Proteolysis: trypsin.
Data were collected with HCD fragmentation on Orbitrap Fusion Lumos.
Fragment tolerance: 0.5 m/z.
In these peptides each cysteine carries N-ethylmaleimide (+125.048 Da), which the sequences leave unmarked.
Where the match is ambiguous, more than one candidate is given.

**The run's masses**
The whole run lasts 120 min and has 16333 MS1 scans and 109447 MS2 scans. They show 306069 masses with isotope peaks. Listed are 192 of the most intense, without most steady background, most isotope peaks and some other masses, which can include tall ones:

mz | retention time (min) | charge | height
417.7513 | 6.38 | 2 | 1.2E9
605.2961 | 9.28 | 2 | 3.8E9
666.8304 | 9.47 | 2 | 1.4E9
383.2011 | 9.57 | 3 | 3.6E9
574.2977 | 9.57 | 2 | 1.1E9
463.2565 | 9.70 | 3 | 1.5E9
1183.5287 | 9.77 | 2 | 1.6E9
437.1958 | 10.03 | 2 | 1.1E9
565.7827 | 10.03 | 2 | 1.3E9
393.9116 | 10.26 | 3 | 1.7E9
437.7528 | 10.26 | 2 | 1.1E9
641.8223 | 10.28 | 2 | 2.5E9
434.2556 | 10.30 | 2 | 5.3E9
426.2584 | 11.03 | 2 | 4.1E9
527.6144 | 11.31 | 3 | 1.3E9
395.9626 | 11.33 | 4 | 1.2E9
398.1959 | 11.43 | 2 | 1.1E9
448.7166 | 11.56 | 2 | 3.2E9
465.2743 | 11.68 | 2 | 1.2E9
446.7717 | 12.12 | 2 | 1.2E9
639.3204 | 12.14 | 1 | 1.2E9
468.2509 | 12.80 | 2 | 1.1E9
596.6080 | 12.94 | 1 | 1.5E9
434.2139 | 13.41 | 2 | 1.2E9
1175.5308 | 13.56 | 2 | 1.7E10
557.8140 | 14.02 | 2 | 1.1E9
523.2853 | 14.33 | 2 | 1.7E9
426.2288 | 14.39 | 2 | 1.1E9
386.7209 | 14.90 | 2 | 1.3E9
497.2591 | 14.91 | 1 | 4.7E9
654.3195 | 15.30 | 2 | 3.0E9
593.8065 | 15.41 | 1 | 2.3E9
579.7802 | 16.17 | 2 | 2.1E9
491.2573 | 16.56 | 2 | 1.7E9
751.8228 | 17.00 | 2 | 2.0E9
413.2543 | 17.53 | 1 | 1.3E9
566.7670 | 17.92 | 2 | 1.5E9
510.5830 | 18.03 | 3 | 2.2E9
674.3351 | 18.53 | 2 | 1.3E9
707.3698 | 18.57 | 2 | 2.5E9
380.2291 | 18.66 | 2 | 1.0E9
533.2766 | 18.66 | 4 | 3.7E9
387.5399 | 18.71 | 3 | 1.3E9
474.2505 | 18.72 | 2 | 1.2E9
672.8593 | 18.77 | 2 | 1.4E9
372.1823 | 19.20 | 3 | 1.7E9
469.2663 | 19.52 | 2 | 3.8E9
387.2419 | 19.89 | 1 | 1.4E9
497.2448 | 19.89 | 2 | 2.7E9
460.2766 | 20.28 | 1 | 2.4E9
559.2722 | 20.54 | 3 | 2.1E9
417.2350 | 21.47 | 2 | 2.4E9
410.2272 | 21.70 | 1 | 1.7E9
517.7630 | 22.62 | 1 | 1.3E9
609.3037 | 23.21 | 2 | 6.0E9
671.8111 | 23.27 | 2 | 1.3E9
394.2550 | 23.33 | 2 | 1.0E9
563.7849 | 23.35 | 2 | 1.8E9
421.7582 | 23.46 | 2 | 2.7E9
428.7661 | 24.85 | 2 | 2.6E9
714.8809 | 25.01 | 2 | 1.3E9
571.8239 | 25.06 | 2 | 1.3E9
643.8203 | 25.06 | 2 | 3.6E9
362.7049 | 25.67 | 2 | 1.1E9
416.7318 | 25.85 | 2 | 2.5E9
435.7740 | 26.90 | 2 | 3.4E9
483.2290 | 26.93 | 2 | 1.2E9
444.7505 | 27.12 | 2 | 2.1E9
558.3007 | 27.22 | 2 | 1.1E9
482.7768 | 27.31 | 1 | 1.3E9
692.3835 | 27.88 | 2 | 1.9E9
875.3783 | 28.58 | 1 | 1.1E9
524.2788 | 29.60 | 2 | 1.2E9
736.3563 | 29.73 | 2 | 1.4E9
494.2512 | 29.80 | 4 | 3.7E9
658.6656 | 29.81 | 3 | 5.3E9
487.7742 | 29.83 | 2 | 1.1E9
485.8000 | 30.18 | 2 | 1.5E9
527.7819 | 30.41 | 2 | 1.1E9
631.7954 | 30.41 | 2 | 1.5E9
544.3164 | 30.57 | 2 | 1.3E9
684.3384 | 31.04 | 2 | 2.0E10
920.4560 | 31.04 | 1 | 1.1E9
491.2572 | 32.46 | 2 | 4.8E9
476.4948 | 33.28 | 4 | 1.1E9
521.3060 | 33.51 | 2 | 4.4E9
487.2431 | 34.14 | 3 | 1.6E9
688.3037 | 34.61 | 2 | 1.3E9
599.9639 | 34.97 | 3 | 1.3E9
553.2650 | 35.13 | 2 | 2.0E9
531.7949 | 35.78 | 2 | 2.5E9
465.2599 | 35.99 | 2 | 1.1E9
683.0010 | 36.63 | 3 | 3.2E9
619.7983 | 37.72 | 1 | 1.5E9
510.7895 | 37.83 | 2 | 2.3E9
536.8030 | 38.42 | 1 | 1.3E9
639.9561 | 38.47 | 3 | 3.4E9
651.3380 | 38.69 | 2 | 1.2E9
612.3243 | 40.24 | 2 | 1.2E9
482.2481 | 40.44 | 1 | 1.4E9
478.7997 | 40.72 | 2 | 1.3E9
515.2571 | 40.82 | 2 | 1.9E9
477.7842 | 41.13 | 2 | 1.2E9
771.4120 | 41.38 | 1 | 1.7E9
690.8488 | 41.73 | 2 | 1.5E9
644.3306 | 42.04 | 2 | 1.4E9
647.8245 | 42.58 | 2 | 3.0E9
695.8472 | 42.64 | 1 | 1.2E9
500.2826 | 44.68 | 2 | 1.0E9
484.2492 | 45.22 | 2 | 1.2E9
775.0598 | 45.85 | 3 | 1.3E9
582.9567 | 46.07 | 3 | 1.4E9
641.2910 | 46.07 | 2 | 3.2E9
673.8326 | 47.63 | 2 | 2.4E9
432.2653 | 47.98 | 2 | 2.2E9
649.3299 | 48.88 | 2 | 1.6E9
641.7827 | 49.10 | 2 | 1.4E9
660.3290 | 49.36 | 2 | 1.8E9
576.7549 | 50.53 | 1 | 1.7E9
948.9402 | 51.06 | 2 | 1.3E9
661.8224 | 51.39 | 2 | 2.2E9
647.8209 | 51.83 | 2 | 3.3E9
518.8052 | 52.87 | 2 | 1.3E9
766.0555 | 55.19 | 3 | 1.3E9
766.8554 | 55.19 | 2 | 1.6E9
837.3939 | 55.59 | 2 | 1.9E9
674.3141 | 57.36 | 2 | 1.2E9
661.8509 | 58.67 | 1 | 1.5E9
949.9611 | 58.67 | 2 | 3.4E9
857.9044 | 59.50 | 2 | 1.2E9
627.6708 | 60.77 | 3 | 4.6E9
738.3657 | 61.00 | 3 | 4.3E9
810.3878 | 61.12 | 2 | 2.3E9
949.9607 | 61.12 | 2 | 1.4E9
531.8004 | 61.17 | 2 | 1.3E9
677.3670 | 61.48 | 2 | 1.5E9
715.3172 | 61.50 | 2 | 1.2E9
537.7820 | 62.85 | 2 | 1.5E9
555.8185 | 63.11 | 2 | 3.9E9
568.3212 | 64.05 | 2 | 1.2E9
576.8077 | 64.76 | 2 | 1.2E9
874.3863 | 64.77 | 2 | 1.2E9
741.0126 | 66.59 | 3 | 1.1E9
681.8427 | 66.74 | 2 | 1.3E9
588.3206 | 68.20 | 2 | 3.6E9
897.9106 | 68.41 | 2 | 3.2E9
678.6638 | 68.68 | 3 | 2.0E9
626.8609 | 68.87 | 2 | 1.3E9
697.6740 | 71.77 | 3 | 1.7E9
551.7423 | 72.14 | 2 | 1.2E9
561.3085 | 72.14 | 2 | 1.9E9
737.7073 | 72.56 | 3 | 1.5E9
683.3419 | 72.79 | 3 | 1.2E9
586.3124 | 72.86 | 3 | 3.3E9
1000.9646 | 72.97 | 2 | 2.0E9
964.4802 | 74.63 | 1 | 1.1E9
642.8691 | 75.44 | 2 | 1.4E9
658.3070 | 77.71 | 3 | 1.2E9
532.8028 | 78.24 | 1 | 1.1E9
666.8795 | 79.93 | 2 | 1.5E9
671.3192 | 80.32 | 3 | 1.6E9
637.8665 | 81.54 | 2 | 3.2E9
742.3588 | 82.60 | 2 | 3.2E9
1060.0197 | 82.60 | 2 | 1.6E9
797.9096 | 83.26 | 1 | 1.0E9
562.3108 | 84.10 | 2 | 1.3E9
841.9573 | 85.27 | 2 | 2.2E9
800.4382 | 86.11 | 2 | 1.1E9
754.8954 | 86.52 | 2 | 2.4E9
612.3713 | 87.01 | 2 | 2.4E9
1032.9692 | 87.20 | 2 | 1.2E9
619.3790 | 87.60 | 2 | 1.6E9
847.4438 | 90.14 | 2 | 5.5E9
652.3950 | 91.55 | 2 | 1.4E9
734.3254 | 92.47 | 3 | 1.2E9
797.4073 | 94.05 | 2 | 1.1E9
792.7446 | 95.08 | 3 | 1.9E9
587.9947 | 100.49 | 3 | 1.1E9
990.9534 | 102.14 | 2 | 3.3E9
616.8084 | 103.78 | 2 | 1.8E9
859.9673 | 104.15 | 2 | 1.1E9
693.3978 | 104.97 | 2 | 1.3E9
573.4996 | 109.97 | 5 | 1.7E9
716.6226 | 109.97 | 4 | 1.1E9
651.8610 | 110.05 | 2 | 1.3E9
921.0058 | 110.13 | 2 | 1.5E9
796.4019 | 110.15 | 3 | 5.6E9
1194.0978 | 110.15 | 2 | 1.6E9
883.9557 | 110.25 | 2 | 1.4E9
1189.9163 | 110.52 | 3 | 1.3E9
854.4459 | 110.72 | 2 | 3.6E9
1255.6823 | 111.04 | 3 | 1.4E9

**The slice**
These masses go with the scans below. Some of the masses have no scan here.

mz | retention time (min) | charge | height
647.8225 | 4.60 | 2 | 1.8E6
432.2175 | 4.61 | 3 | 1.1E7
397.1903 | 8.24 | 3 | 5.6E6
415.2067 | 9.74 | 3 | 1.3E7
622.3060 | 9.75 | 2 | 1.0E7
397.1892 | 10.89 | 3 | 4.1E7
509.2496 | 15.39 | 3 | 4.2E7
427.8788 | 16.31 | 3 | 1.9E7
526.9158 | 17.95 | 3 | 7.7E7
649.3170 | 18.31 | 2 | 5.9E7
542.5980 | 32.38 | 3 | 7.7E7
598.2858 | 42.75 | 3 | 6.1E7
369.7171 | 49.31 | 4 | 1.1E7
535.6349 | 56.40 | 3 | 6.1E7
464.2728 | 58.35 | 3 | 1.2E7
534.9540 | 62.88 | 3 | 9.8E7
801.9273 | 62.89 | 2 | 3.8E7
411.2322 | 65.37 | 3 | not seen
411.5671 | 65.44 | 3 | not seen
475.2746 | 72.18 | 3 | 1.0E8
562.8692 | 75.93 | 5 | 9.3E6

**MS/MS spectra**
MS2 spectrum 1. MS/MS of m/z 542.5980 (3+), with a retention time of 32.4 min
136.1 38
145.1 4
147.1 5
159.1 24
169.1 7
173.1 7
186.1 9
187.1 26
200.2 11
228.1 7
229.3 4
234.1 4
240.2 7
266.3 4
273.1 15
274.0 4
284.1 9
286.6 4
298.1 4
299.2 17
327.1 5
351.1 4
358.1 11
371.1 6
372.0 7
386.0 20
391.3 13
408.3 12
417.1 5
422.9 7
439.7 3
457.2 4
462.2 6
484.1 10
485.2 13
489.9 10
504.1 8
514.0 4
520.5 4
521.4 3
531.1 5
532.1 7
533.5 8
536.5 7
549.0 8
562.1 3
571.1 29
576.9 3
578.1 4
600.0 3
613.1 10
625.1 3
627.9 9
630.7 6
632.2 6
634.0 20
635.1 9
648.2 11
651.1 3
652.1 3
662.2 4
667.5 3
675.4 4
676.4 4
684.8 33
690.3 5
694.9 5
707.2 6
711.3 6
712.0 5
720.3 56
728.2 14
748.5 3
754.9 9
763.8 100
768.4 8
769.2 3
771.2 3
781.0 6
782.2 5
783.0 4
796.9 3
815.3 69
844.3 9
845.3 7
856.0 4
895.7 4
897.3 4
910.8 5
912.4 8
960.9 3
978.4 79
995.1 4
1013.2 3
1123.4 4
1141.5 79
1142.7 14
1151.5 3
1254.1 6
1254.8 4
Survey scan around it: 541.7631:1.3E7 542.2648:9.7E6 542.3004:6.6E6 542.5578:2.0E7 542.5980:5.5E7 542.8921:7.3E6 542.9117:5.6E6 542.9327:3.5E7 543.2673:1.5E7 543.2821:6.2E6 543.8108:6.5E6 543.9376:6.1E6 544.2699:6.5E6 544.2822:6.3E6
Candidates:
1. VSANIYYSDELSHK, probability 99%
Labelled peaks: 147.1 y1 | 284.1 y2 | 371.1 y3 | 186.1 y3^2 | 484.1 y4 | 613.1 y5 | 728.2 y6 | 815.3 y7 | 408.3 y7^2 | 978.4 y8 | 489.9 y8^2 | 1141.5 y9 | 571.1 y9^2 | 627.9 y10^2 | 684.8 y11^2 | 720.3 y12^2 | 763.8 y13^2 | 187.1 b2 | 372.0 b4 | 485.2 b5 | 648.2 b6 | 754.9 y13-H2O^2 | 159.1 a2 | 136.1 Y immonium | 1142.7 y9 13C

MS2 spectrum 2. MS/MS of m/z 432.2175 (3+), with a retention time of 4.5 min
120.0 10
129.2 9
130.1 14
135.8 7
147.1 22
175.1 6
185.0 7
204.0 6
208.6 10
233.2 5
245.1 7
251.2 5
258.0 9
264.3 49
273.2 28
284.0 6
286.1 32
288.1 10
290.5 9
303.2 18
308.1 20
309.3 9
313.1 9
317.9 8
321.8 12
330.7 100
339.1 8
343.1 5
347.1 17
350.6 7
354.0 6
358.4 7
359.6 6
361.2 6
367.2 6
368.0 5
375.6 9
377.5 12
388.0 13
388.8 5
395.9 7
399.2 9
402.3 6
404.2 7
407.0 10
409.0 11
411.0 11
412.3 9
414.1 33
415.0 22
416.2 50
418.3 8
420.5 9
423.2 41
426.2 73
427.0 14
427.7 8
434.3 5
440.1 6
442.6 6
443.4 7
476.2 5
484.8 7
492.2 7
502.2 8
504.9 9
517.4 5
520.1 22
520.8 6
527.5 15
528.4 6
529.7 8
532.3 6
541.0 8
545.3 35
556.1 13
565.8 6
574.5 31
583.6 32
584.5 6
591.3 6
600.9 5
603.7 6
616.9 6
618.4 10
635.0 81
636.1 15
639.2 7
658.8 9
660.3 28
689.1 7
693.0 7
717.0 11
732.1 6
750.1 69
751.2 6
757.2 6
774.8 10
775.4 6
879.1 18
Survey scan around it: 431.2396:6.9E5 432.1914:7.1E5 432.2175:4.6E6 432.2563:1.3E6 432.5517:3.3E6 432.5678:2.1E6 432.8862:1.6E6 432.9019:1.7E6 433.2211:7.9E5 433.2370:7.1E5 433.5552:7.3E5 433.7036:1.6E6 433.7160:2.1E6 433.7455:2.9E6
Candidates:
1. REFSDDEIRK, probability 99%
Labelled peaks: 147.1 y1 | 303.2 y2 | 416.2 y3 | 545.3 y4 | 273.2 y4^2 | 660.3 y5 | 330.7 y5^2 | 775.4 y6 | 388.0 y6^2 | 286.1 b2 | 520.1 b4 | 635.0 b5 | 317.9 b5^2 | 750.1 b6 | 375.6 b6^2 | 879.1 b7 | 440.1 b7^2 | 574.5 b9^2 | 399.2 y3-NH3 | 502.2 b4-H2O | 258.0 a2 | 426.2 parent-H2O^3 | 120.0 F immonium | 636.1 b5 13C | 751.2 b6 13C

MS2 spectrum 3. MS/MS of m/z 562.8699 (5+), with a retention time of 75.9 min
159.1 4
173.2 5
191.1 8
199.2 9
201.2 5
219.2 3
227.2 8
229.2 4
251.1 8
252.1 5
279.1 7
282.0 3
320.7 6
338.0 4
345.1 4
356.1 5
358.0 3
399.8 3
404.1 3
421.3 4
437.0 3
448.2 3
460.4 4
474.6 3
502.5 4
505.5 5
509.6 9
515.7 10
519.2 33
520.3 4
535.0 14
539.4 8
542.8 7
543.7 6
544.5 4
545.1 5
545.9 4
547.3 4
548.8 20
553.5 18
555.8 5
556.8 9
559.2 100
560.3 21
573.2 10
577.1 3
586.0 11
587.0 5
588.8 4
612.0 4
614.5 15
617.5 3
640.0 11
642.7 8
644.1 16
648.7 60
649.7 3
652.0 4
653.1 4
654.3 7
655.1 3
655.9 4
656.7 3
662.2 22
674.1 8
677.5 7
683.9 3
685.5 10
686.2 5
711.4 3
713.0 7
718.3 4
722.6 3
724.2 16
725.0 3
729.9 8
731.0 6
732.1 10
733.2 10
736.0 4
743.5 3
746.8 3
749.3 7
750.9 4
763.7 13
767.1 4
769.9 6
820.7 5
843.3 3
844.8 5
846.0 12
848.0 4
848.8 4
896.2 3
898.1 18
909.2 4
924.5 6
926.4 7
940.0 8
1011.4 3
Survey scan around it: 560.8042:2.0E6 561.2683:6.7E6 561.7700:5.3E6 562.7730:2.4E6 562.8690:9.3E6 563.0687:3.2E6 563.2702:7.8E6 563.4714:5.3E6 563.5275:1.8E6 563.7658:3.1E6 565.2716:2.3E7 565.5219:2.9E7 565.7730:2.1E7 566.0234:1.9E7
Candidates:
1. AFHFHWGGRDWELSGSEHTIDGIR, probability 99%
Labelled peaks: 345.1 y3 | 573.2 y5 | 674.1 y6 | 586.0 y11^2 | 662.2 y18^3 | 724.2 y19^3 | 356.1 b3 | 640.0 b5 | 548.8 b9^2 | 763.7 b12^2 | 509.6 b12^3 | 940.0 b8 or y8 | 559.2 parent-H2O^5

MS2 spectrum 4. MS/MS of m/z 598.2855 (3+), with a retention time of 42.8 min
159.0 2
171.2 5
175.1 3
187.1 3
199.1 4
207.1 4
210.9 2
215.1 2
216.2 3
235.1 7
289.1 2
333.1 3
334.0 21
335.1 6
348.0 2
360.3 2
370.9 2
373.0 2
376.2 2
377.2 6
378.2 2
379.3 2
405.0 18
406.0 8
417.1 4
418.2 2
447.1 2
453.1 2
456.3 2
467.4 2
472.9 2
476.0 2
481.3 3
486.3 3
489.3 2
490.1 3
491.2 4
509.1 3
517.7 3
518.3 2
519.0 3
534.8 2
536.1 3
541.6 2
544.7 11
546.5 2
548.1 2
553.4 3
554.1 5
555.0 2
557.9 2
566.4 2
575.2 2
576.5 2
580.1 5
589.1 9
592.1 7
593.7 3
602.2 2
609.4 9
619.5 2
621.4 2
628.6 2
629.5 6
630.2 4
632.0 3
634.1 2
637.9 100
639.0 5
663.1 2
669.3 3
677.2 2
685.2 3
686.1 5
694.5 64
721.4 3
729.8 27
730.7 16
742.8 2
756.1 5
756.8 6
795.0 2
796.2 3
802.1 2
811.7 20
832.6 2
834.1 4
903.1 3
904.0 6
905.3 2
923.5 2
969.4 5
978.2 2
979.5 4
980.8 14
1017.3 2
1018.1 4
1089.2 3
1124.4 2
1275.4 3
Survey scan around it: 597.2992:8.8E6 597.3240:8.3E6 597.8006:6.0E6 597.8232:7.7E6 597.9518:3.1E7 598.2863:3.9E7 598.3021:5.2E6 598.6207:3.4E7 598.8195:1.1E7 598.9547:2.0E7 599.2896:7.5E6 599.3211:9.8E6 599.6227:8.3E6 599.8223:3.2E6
Candidates:
1. GLYAIGEANFSDHGANR as its M+1 isotope, probability 99%
Labelled peaks: 175.1 y1 | 289.1 y2 | 417.1 y4 | 554.1 y5 | 669.3 y6 | 756.1 y7 | 509.1 y9^2 | 544.7 y10^2 | 609.4 y11^2 | 637.9 y12^2 | 694.5 y13^2 | 729.8 y14^2 | 811.7 y15^2 | 334.0 b3 | 405.0 b4 | 575.2 b6 | 555.0 y5 13C

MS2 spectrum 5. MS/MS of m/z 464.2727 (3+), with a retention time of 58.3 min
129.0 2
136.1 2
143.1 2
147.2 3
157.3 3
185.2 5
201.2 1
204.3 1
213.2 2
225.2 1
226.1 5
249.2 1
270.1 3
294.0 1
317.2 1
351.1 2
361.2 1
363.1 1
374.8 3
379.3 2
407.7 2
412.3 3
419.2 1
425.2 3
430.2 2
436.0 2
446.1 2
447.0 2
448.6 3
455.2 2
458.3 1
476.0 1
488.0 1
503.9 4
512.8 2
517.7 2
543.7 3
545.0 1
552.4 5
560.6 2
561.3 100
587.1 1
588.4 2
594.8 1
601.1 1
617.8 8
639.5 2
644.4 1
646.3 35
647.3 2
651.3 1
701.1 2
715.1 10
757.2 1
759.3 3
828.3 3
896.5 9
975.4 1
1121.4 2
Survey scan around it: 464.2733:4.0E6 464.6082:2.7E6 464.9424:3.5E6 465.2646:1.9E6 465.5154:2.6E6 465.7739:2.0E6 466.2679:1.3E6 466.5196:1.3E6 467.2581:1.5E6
Candidates:
1. VGIPQHLSELGIK, probability 99%
Labelled peaks: 147.2 y1 | 759.3 y7 | 896.5 y8 | 448.6 y8^2 | 512.8 y9^2 | 561.3 y10^2 | 374.8 y10^3 | 617.8 y11^2 | 270.1 b3 | 503.9 y9-H2O^2 | 552.4 y10-H2O^2 | 407.7 b8-H2O^2 | 646.3 y6 or y12^2

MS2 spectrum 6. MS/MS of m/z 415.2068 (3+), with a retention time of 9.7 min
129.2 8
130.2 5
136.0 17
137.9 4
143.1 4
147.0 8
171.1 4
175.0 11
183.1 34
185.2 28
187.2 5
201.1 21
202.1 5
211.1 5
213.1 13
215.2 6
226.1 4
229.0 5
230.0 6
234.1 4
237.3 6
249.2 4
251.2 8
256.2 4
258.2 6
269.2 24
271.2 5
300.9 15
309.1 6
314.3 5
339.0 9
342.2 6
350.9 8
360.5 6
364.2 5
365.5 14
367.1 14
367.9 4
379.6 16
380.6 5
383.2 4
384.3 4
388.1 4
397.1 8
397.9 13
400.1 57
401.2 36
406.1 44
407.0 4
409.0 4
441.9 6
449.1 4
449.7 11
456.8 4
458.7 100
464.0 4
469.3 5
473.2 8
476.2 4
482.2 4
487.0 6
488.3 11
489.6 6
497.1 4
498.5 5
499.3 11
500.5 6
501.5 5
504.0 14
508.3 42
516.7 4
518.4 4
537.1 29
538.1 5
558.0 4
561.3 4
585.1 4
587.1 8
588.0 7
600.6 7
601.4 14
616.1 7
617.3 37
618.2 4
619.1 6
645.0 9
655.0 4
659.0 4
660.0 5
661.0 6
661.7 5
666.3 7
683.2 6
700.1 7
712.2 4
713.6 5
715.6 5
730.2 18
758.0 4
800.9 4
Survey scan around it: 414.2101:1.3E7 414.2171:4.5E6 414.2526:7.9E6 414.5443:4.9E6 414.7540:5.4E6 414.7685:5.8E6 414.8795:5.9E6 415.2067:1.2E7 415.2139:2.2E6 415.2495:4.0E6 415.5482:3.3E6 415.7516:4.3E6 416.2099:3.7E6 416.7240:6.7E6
Candidates:
1. EVVDTYHPQR, probability 98%
Labelled peaks: 175.0 y1 | 400.1 y3 | 537.1 y4 | 269.2 y4^2 | 350.9 y5^2 | 458.7 y7^2 | 508.3 y8^2 | 229.0 b2 | 449.7 y7-H2O^2 | 499.3 y8-H2O^2 | 136.0 Y immonium | 538.1 y4 13C

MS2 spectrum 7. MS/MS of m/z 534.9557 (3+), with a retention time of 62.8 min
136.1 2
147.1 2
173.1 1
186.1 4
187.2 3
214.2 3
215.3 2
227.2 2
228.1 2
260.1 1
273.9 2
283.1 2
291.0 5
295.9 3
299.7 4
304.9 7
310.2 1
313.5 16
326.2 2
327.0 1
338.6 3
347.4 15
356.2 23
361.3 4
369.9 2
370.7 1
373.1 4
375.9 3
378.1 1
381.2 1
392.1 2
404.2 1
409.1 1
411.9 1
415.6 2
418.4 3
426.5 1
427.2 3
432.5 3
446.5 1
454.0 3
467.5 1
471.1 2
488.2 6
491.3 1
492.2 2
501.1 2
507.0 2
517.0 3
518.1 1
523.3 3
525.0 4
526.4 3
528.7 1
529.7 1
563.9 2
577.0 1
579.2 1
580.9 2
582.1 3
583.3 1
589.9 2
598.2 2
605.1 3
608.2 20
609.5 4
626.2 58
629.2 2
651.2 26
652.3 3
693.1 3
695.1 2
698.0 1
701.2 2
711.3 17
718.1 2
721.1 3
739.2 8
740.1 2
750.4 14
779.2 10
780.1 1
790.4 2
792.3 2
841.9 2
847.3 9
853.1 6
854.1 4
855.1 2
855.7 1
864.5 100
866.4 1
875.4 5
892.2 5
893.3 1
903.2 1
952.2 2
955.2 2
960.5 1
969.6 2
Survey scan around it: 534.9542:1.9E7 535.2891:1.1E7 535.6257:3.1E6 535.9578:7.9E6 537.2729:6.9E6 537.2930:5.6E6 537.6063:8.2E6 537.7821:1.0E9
Candidates:
1. TAHTNTINVYDILK, probability 99%
Labelled peaks: 147.1 y1 | 373.1 y3 | 488.2 y4 | 651.2 y5 | 750.4 y6 | 864.5 y7 | 432.5 y7^2 | 525.0 b5 | 626.2 b6 | 313.5 b6^2 | 739.2 b7 | 427.2 b8^2 | 356.2 y3-NH3 | 847.3 y7-NH3 | 608.2 b6-H2O | 652.3 y5 13C | 740.1 b7 13C

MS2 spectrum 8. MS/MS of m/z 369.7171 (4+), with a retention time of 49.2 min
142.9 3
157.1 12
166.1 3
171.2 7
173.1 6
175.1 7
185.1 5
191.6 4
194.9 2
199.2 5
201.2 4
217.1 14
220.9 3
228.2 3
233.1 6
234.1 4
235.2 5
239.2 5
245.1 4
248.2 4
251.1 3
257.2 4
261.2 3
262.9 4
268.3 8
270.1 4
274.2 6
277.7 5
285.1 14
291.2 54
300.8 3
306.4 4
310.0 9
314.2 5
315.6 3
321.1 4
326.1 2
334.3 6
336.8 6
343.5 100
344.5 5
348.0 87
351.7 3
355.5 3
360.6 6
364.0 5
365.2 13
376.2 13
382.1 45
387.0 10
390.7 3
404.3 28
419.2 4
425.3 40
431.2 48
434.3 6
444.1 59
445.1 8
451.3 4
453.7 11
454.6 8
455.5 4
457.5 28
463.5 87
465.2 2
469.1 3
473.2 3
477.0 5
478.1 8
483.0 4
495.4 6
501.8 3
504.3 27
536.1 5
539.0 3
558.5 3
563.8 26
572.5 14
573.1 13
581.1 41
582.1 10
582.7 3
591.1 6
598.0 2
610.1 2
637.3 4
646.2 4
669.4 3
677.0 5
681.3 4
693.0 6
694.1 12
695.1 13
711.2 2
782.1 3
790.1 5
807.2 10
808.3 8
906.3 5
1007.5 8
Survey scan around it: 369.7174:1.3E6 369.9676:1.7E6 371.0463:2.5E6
Candidates:
1. SPFHTVLIHGLVR, probability 99%
Labelled peaks: 387.0 y3 | 444.1 y4 | 581.1 y5 | 291.2 y5^2 | 694.1 y6 | 348.0 y6^2 | 807.2 y7 | 404.3 y7^2 | 906.3 y8 | 453.7 y8^2 | 1007.5 y9 | 504.3 y9^2 | 572.5 y10^2 | 382.1 y10^3 | 646.2 y11^2 | 431.2 y11^3 | 695.1 y12^2 | 463.5 y12^3 | 469.1 b4 | 563.8 y10-H2O^2 | 365.2 parent-H2O^4 | 445.1 y4 13C | 582.1 y5 13C

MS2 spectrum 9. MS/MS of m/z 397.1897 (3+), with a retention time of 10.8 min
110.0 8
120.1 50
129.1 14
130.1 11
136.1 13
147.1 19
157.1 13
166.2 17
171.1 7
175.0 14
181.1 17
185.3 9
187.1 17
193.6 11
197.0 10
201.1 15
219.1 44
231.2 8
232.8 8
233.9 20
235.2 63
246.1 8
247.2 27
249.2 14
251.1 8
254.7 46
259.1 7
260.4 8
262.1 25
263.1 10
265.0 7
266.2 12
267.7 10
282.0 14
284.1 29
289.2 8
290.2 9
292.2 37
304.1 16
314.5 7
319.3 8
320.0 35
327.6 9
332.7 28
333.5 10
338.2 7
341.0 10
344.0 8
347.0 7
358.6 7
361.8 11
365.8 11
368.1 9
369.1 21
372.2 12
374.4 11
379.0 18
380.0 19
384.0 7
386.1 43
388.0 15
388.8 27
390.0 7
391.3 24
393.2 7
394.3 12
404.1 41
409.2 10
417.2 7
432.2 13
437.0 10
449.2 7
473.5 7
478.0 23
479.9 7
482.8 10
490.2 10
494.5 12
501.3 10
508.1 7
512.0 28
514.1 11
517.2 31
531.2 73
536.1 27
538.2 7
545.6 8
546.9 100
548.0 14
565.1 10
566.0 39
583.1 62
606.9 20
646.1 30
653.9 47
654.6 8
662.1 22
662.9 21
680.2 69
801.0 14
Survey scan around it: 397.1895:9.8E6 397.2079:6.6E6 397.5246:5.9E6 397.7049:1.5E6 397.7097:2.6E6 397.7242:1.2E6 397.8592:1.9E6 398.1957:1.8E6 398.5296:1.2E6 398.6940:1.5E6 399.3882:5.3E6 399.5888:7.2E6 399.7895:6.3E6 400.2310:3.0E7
Candidates:
1. PHGPFAACHK, probability 99%
Labelled peaks: 147.1 y1 | 284.1 y2 | 512.0 y3 | 583.1 y4 | 653.9 y5 | 327.6 y5^2 | 219.1 y5^3 | 478.0 y8^2 | 546.9 y9^2 | 235.2 b2 | 536.1 b5 | 304.1 b6^2 | 292.2 b3 or y4^2 | 391.3 parent-H2O^3 | 110.0 H immonium | 120.1 F immonium

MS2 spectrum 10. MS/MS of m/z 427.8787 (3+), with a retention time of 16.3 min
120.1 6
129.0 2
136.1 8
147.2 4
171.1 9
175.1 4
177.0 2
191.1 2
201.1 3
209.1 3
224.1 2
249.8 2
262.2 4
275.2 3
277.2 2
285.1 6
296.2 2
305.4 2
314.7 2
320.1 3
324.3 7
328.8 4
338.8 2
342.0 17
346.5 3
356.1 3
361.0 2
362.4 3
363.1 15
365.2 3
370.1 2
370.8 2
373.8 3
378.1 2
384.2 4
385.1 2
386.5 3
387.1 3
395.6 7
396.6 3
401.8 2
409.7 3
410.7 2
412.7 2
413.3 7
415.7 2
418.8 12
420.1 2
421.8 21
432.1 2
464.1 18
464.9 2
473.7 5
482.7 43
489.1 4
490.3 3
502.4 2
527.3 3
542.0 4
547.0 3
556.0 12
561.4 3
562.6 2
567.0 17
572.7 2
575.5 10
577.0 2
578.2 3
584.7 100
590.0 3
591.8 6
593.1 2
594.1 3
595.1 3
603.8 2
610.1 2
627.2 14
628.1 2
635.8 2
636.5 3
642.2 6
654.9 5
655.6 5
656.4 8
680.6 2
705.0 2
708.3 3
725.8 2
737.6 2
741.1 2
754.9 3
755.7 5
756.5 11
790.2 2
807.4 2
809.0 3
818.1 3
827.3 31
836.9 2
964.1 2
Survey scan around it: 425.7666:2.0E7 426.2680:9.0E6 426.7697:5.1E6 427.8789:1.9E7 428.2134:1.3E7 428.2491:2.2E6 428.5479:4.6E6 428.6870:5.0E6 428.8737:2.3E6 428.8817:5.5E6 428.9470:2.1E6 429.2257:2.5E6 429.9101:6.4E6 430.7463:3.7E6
Candidates:
1. IGFHAEYTTSR, probability 99%
Labelled peaks: 175.1 y1 | 363.1 y3 | 464.1 y4 | 627.2 y5 | 756.5 y6 | 827.3 y7 | 482.7 y8^2 | 556.0 y9^2 | 584.7 y10^2 | 171.1 b2 | 421.8 parent-H2O^3 | 120.1 F immonium | 136.1 Y immonium | 628.1 y5 13C

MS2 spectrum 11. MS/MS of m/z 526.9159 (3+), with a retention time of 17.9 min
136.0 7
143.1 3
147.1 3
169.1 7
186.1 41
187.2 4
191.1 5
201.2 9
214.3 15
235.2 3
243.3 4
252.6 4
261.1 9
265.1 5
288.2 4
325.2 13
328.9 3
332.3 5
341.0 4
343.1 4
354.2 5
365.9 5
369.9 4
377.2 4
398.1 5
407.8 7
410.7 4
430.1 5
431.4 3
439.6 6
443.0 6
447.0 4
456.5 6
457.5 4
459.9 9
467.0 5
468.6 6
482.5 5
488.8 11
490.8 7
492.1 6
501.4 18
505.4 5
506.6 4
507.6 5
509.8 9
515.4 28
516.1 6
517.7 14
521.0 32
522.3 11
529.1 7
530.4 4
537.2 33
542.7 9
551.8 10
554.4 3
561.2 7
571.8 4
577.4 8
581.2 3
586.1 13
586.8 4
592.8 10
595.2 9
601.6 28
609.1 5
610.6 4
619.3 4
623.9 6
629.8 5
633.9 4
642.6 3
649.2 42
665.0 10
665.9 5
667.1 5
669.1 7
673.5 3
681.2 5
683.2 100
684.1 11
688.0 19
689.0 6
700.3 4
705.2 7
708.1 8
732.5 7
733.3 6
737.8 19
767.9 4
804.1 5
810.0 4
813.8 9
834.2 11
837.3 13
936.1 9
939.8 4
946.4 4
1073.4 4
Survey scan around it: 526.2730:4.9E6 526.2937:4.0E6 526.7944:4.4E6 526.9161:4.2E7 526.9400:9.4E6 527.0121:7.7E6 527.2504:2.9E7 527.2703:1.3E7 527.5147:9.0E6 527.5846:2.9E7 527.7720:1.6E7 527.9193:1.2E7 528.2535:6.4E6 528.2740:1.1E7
Candidates:
1. NVYEHVEFYHNK, probability 99%
Labelled peaks: 147.1 y1 | 261.1 y2 | 398.1 y3 | 561.2 y4 | 837.3 y6 | 1073.4 y8 | 537.2 y8^2 | 683.2 y10^2 | 214.3 b2 | 377.2 b3 | 509.8 b8^2 | 459.9 y7-H2O^2 | 592.8 y9-H2O^2 | 186.1 a2 | 521.0 parent-H2O^3

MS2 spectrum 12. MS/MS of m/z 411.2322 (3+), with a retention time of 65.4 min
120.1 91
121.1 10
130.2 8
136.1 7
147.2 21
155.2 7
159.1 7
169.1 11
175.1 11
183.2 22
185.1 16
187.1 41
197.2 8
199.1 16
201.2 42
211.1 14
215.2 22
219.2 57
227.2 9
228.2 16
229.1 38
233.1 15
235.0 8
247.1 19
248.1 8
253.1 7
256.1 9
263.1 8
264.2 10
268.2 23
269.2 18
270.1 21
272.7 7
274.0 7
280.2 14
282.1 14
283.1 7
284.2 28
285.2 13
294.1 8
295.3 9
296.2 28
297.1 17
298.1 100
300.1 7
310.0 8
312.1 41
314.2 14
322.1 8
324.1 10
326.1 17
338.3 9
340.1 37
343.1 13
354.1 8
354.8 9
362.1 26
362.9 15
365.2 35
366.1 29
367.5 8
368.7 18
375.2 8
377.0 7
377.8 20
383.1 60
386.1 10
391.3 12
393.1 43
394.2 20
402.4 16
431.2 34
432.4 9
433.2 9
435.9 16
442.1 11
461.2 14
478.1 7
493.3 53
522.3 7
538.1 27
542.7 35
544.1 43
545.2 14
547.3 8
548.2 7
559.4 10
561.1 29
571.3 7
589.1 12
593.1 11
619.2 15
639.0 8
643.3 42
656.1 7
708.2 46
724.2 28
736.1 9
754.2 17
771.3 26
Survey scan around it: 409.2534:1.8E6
Candidates:
1. FVDVQVIFHK, probability 99%
Labelled peaks: 147.2 y1 | 284.2 y2 | 431.2 y3 | 544.1 y4 | 272.7 y4^2 | 643.3 y5 | 322.1 y5^2 | 771.3 y6 | 386.1 y6^2 | 435.9 y7^2 | 493.3 y8^2 | 542.7 y9^2 | 247.1 b2 | 362.1 b3 | 461.2 b4 | 589.1 b5 | 295.3 b5^2 | 571.3 b5-H2O | 219.2 a2 | 120.1 F immonium | 545.2 y4 13C

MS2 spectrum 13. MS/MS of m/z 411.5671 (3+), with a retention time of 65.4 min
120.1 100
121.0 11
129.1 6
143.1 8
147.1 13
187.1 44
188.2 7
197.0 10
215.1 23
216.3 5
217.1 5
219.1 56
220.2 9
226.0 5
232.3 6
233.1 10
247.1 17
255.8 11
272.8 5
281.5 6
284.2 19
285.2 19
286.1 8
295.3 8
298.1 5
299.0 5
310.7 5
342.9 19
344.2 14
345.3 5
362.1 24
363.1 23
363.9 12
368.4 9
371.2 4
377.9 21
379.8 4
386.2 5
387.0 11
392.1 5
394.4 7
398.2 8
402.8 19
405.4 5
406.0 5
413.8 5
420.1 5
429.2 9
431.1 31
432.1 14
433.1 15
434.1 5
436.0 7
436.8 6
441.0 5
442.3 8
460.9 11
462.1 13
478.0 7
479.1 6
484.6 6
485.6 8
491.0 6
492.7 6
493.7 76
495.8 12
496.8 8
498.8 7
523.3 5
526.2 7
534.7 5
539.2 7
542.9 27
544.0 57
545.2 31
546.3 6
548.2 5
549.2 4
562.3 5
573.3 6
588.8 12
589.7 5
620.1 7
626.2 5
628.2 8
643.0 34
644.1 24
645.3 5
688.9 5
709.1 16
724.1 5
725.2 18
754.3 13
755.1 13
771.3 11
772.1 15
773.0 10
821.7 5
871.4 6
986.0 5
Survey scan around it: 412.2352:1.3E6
Candidates:
1. FVDVQVIFHK as its M+1 isotope, probability 99%
Labelled peaks: 147.1 y1 | 284.2 y2 | 431.1 y3 | 215.1 y5^3 | 771.3 y6 | 386.2 y6^2 | 493.7 y8^2 | 542.9 y9^2 | 247.1 b2 | 362.1 b3 | 129.1 y1-H2O | 219.1 a2 | 120.1 F immonium

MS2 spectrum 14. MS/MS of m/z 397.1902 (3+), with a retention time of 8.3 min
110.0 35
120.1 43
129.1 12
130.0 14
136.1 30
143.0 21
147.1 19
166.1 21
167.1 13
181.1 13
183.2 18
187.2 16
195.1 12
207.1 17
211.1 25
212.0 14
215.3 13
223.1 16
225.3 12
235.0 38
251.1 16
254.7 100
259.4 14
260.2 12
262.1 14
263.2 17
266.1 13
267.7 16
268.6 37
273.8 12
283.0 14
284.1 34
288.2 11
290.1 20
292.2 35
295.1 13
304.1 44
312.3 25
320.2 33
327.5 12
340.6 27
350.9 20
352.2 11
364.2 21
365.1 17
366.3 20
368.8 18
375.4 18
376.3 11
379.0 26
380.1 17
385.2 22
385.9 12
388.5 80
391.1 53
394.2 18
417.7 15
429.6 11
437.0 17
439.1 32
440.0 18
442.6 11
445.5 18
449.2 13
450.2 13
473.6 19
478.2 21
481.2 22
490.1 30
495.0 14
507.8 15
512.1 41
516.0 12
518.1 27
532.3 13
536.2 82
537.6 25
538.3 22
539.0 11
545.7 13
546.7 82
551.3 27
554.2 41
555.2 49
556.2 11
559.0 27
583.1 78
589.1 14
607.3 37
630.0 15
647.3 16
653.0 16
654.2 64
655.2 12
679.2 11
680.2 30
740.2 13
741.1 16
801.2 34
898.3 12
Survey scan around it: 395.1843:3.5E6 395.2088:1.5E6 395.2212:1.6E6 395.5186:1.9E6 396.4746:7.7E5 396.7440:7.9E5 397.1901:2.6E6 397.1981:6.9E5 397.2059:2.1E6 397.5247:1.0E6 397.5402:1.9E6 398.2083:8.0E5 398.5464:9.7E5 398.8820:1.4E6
The same precursor as scan 9, but 3 min earlier. Recurring here: that scan's b6^2, y1, y2, y3, y4, y5, y8^2 and y9^2.
Candidates:
1. PHGPFAACHK, probability 99%
Labelled peaks: 147.1 y1 | 284.1 y2 | 512.1 y3 | 583.1 y4 | 654.2 y5 | 801.2 y6 | 898.3 y7 | 478.2 y8^2 | 546.7 y9^2 | 235.0 b2 | 195.1 b4^2 | 536.2 b5 | 268.6 b5^2 | 607.3 b6 | 304.1 b6^2 | 130.0 y1-NH3 | 266.1 y2-H2O | 207.1 a2 | 292.2 b3 or y4^2 | 391.1 parent-H2O^3 | 110.0 H immonium | 120.1 F immonium | 655.2 y5 13C

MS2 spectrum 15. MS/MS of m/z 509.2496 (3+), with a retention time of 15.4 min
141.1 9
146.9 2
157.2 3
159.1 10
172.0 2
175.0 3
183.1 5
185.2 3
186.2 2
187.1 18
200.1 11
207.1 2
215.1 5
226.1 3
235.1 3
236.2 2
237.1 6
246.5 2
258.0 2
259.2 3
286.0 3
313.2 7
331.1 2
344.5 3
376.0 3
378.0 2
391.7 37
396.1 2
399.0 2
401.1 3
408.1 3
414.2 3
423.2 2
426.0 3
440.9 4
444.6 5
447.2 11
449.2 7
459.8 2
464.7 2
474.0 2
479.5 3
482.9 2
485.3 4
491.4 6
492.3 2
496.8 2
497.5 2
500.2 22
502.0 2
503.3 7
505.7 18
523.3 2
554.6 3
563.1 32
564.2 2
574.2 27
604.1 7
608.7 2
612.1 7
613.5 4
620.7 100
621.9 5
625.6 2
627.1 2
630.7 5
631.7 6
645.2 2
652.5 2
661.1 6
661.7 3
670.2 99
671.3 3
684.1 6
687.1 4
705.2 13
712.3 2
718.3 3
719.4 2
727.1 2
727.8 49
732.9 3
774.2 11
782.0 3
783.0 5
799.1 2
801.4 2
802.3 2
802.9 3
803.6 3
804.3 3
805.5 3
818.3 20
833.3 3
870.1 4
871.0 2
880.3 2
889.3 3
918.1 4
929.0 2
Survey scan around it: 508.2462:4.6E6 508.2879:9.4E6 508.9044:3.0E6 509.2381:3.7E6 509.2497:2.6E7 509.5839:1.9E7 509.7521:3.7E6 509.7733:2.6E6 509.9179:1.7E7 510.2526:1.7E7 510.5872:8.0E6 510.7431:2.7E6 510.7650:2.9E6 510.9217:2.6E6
Candidates:
1. ADVDDIDHLSNRR, probability 99%
Labelled peaks: 175.0 y1 | 331.1 y2 | 391.7 y6^2 | 505.7 y8^2 | 563.1 y9^2 | 620.7 y10^2 | 670.2 y11^2 | 727.8 y12^2 | 187.1 b2 | 286.0 b3 | 401.1 b4 | 159.1 a2

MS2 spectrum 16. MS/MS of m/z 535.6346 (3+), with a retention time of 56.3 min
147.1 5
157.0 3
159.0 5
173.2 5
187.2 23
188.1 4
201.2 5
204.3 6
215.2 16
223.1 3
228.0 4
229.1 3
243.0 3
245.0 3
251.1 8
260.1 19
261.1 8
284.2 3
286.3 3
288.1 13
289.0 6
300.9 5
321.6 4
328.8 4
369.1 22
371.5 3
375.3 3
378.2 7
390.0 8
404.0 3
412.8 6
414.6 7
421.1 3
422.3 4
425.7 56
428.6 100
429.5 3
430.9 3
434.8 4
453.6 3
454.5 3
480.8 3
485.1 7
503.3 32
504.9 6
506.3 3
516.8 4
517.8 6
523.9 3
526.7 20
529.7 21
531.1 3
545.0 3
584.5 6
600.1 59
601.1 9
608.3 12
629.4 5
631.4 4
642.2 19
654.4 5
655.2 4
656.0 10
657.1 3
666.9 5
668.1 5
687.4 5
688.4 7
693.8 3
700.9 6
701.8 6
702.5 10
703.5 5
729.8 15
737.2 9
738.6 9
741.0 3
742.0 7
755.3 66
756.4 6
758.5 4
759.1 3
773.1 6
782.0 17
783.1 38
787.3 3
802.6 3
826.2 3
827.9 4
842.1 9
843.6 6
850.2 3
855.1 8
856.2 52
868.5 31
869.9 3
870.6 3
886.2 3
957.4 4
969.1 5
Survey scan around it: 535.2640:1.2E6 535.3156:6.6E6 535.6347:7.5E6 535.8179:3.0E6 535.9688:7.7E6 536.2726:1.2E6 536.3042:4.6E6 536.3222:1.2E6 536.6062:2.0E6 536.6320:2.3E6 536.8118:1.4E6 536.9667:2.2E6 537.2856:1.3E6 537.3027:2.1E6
Candidates:
1. RPVSLSDIHPLWGK, probability 50%
2. RPVSISDIHPLWGK, probability 50%
Leucine and isoleucine cannot be told apart here.
Labelled peaks, taking the likeliest candidate: 147.1 y1 | 390.0 y3 | 600.1 y5 | 737.2 y6 | 425.7 y7^2 | 526.7 y9^2 | 755.3 b7 | 868.5 b8 | 608.3 b11^2 | 729.8 b13^2 | 369.1 y6^2 or b7-H2O^2 | 503.3 y4 or b9^2 | 529.7 parent-H2O^3 | 159.0 W immonium | 601.1 y5 13C | 756.4 b7 13C

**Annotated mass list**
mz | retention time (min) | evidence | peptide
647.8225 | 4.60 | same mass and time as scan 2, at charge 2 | REFSDDEIRK
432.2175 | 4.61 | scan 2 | REFSDDEIRK
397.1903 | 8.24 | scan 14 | PHGPFAACHK
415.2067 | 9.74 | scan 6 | EVVDTYHPQR
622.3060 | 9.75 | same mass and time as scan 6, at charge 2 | EVVDTYHPQR
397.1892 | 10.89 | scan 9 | PHGPFAACHK
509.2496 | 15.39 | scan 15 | ADVDDIDHLSNRR
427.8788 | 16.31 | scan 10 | IGFHAEYTTSR
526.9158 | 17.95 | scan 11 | NVYEHVEFYHNK
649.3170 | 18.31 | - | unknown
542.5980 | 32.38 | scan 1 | VSANIYYSDELSHK
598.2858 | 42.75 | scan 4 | GLYAIGEANFSDHGANR as its M+1 isotope
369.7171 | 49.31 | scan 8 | SPFHTVLIHGLVR
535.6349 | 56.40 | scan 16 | RPVSLSDIHPLWGK (I or L uncertain)
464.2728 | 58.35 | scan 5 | VGIPQHLSELGIK
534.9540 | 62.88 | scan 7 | TAHTNTINVYDILK
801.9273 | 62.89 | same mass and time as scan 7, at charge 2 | TAHTNTINVYDILK
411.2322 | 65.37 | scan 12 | FVDVQVIFHK
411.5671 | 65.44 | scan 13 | FVDVQVIFHK as its M+1 isotope
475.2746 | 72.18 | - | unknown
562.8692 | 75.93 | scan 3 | AFHFHWGGRDWELSGSEHTIDGIR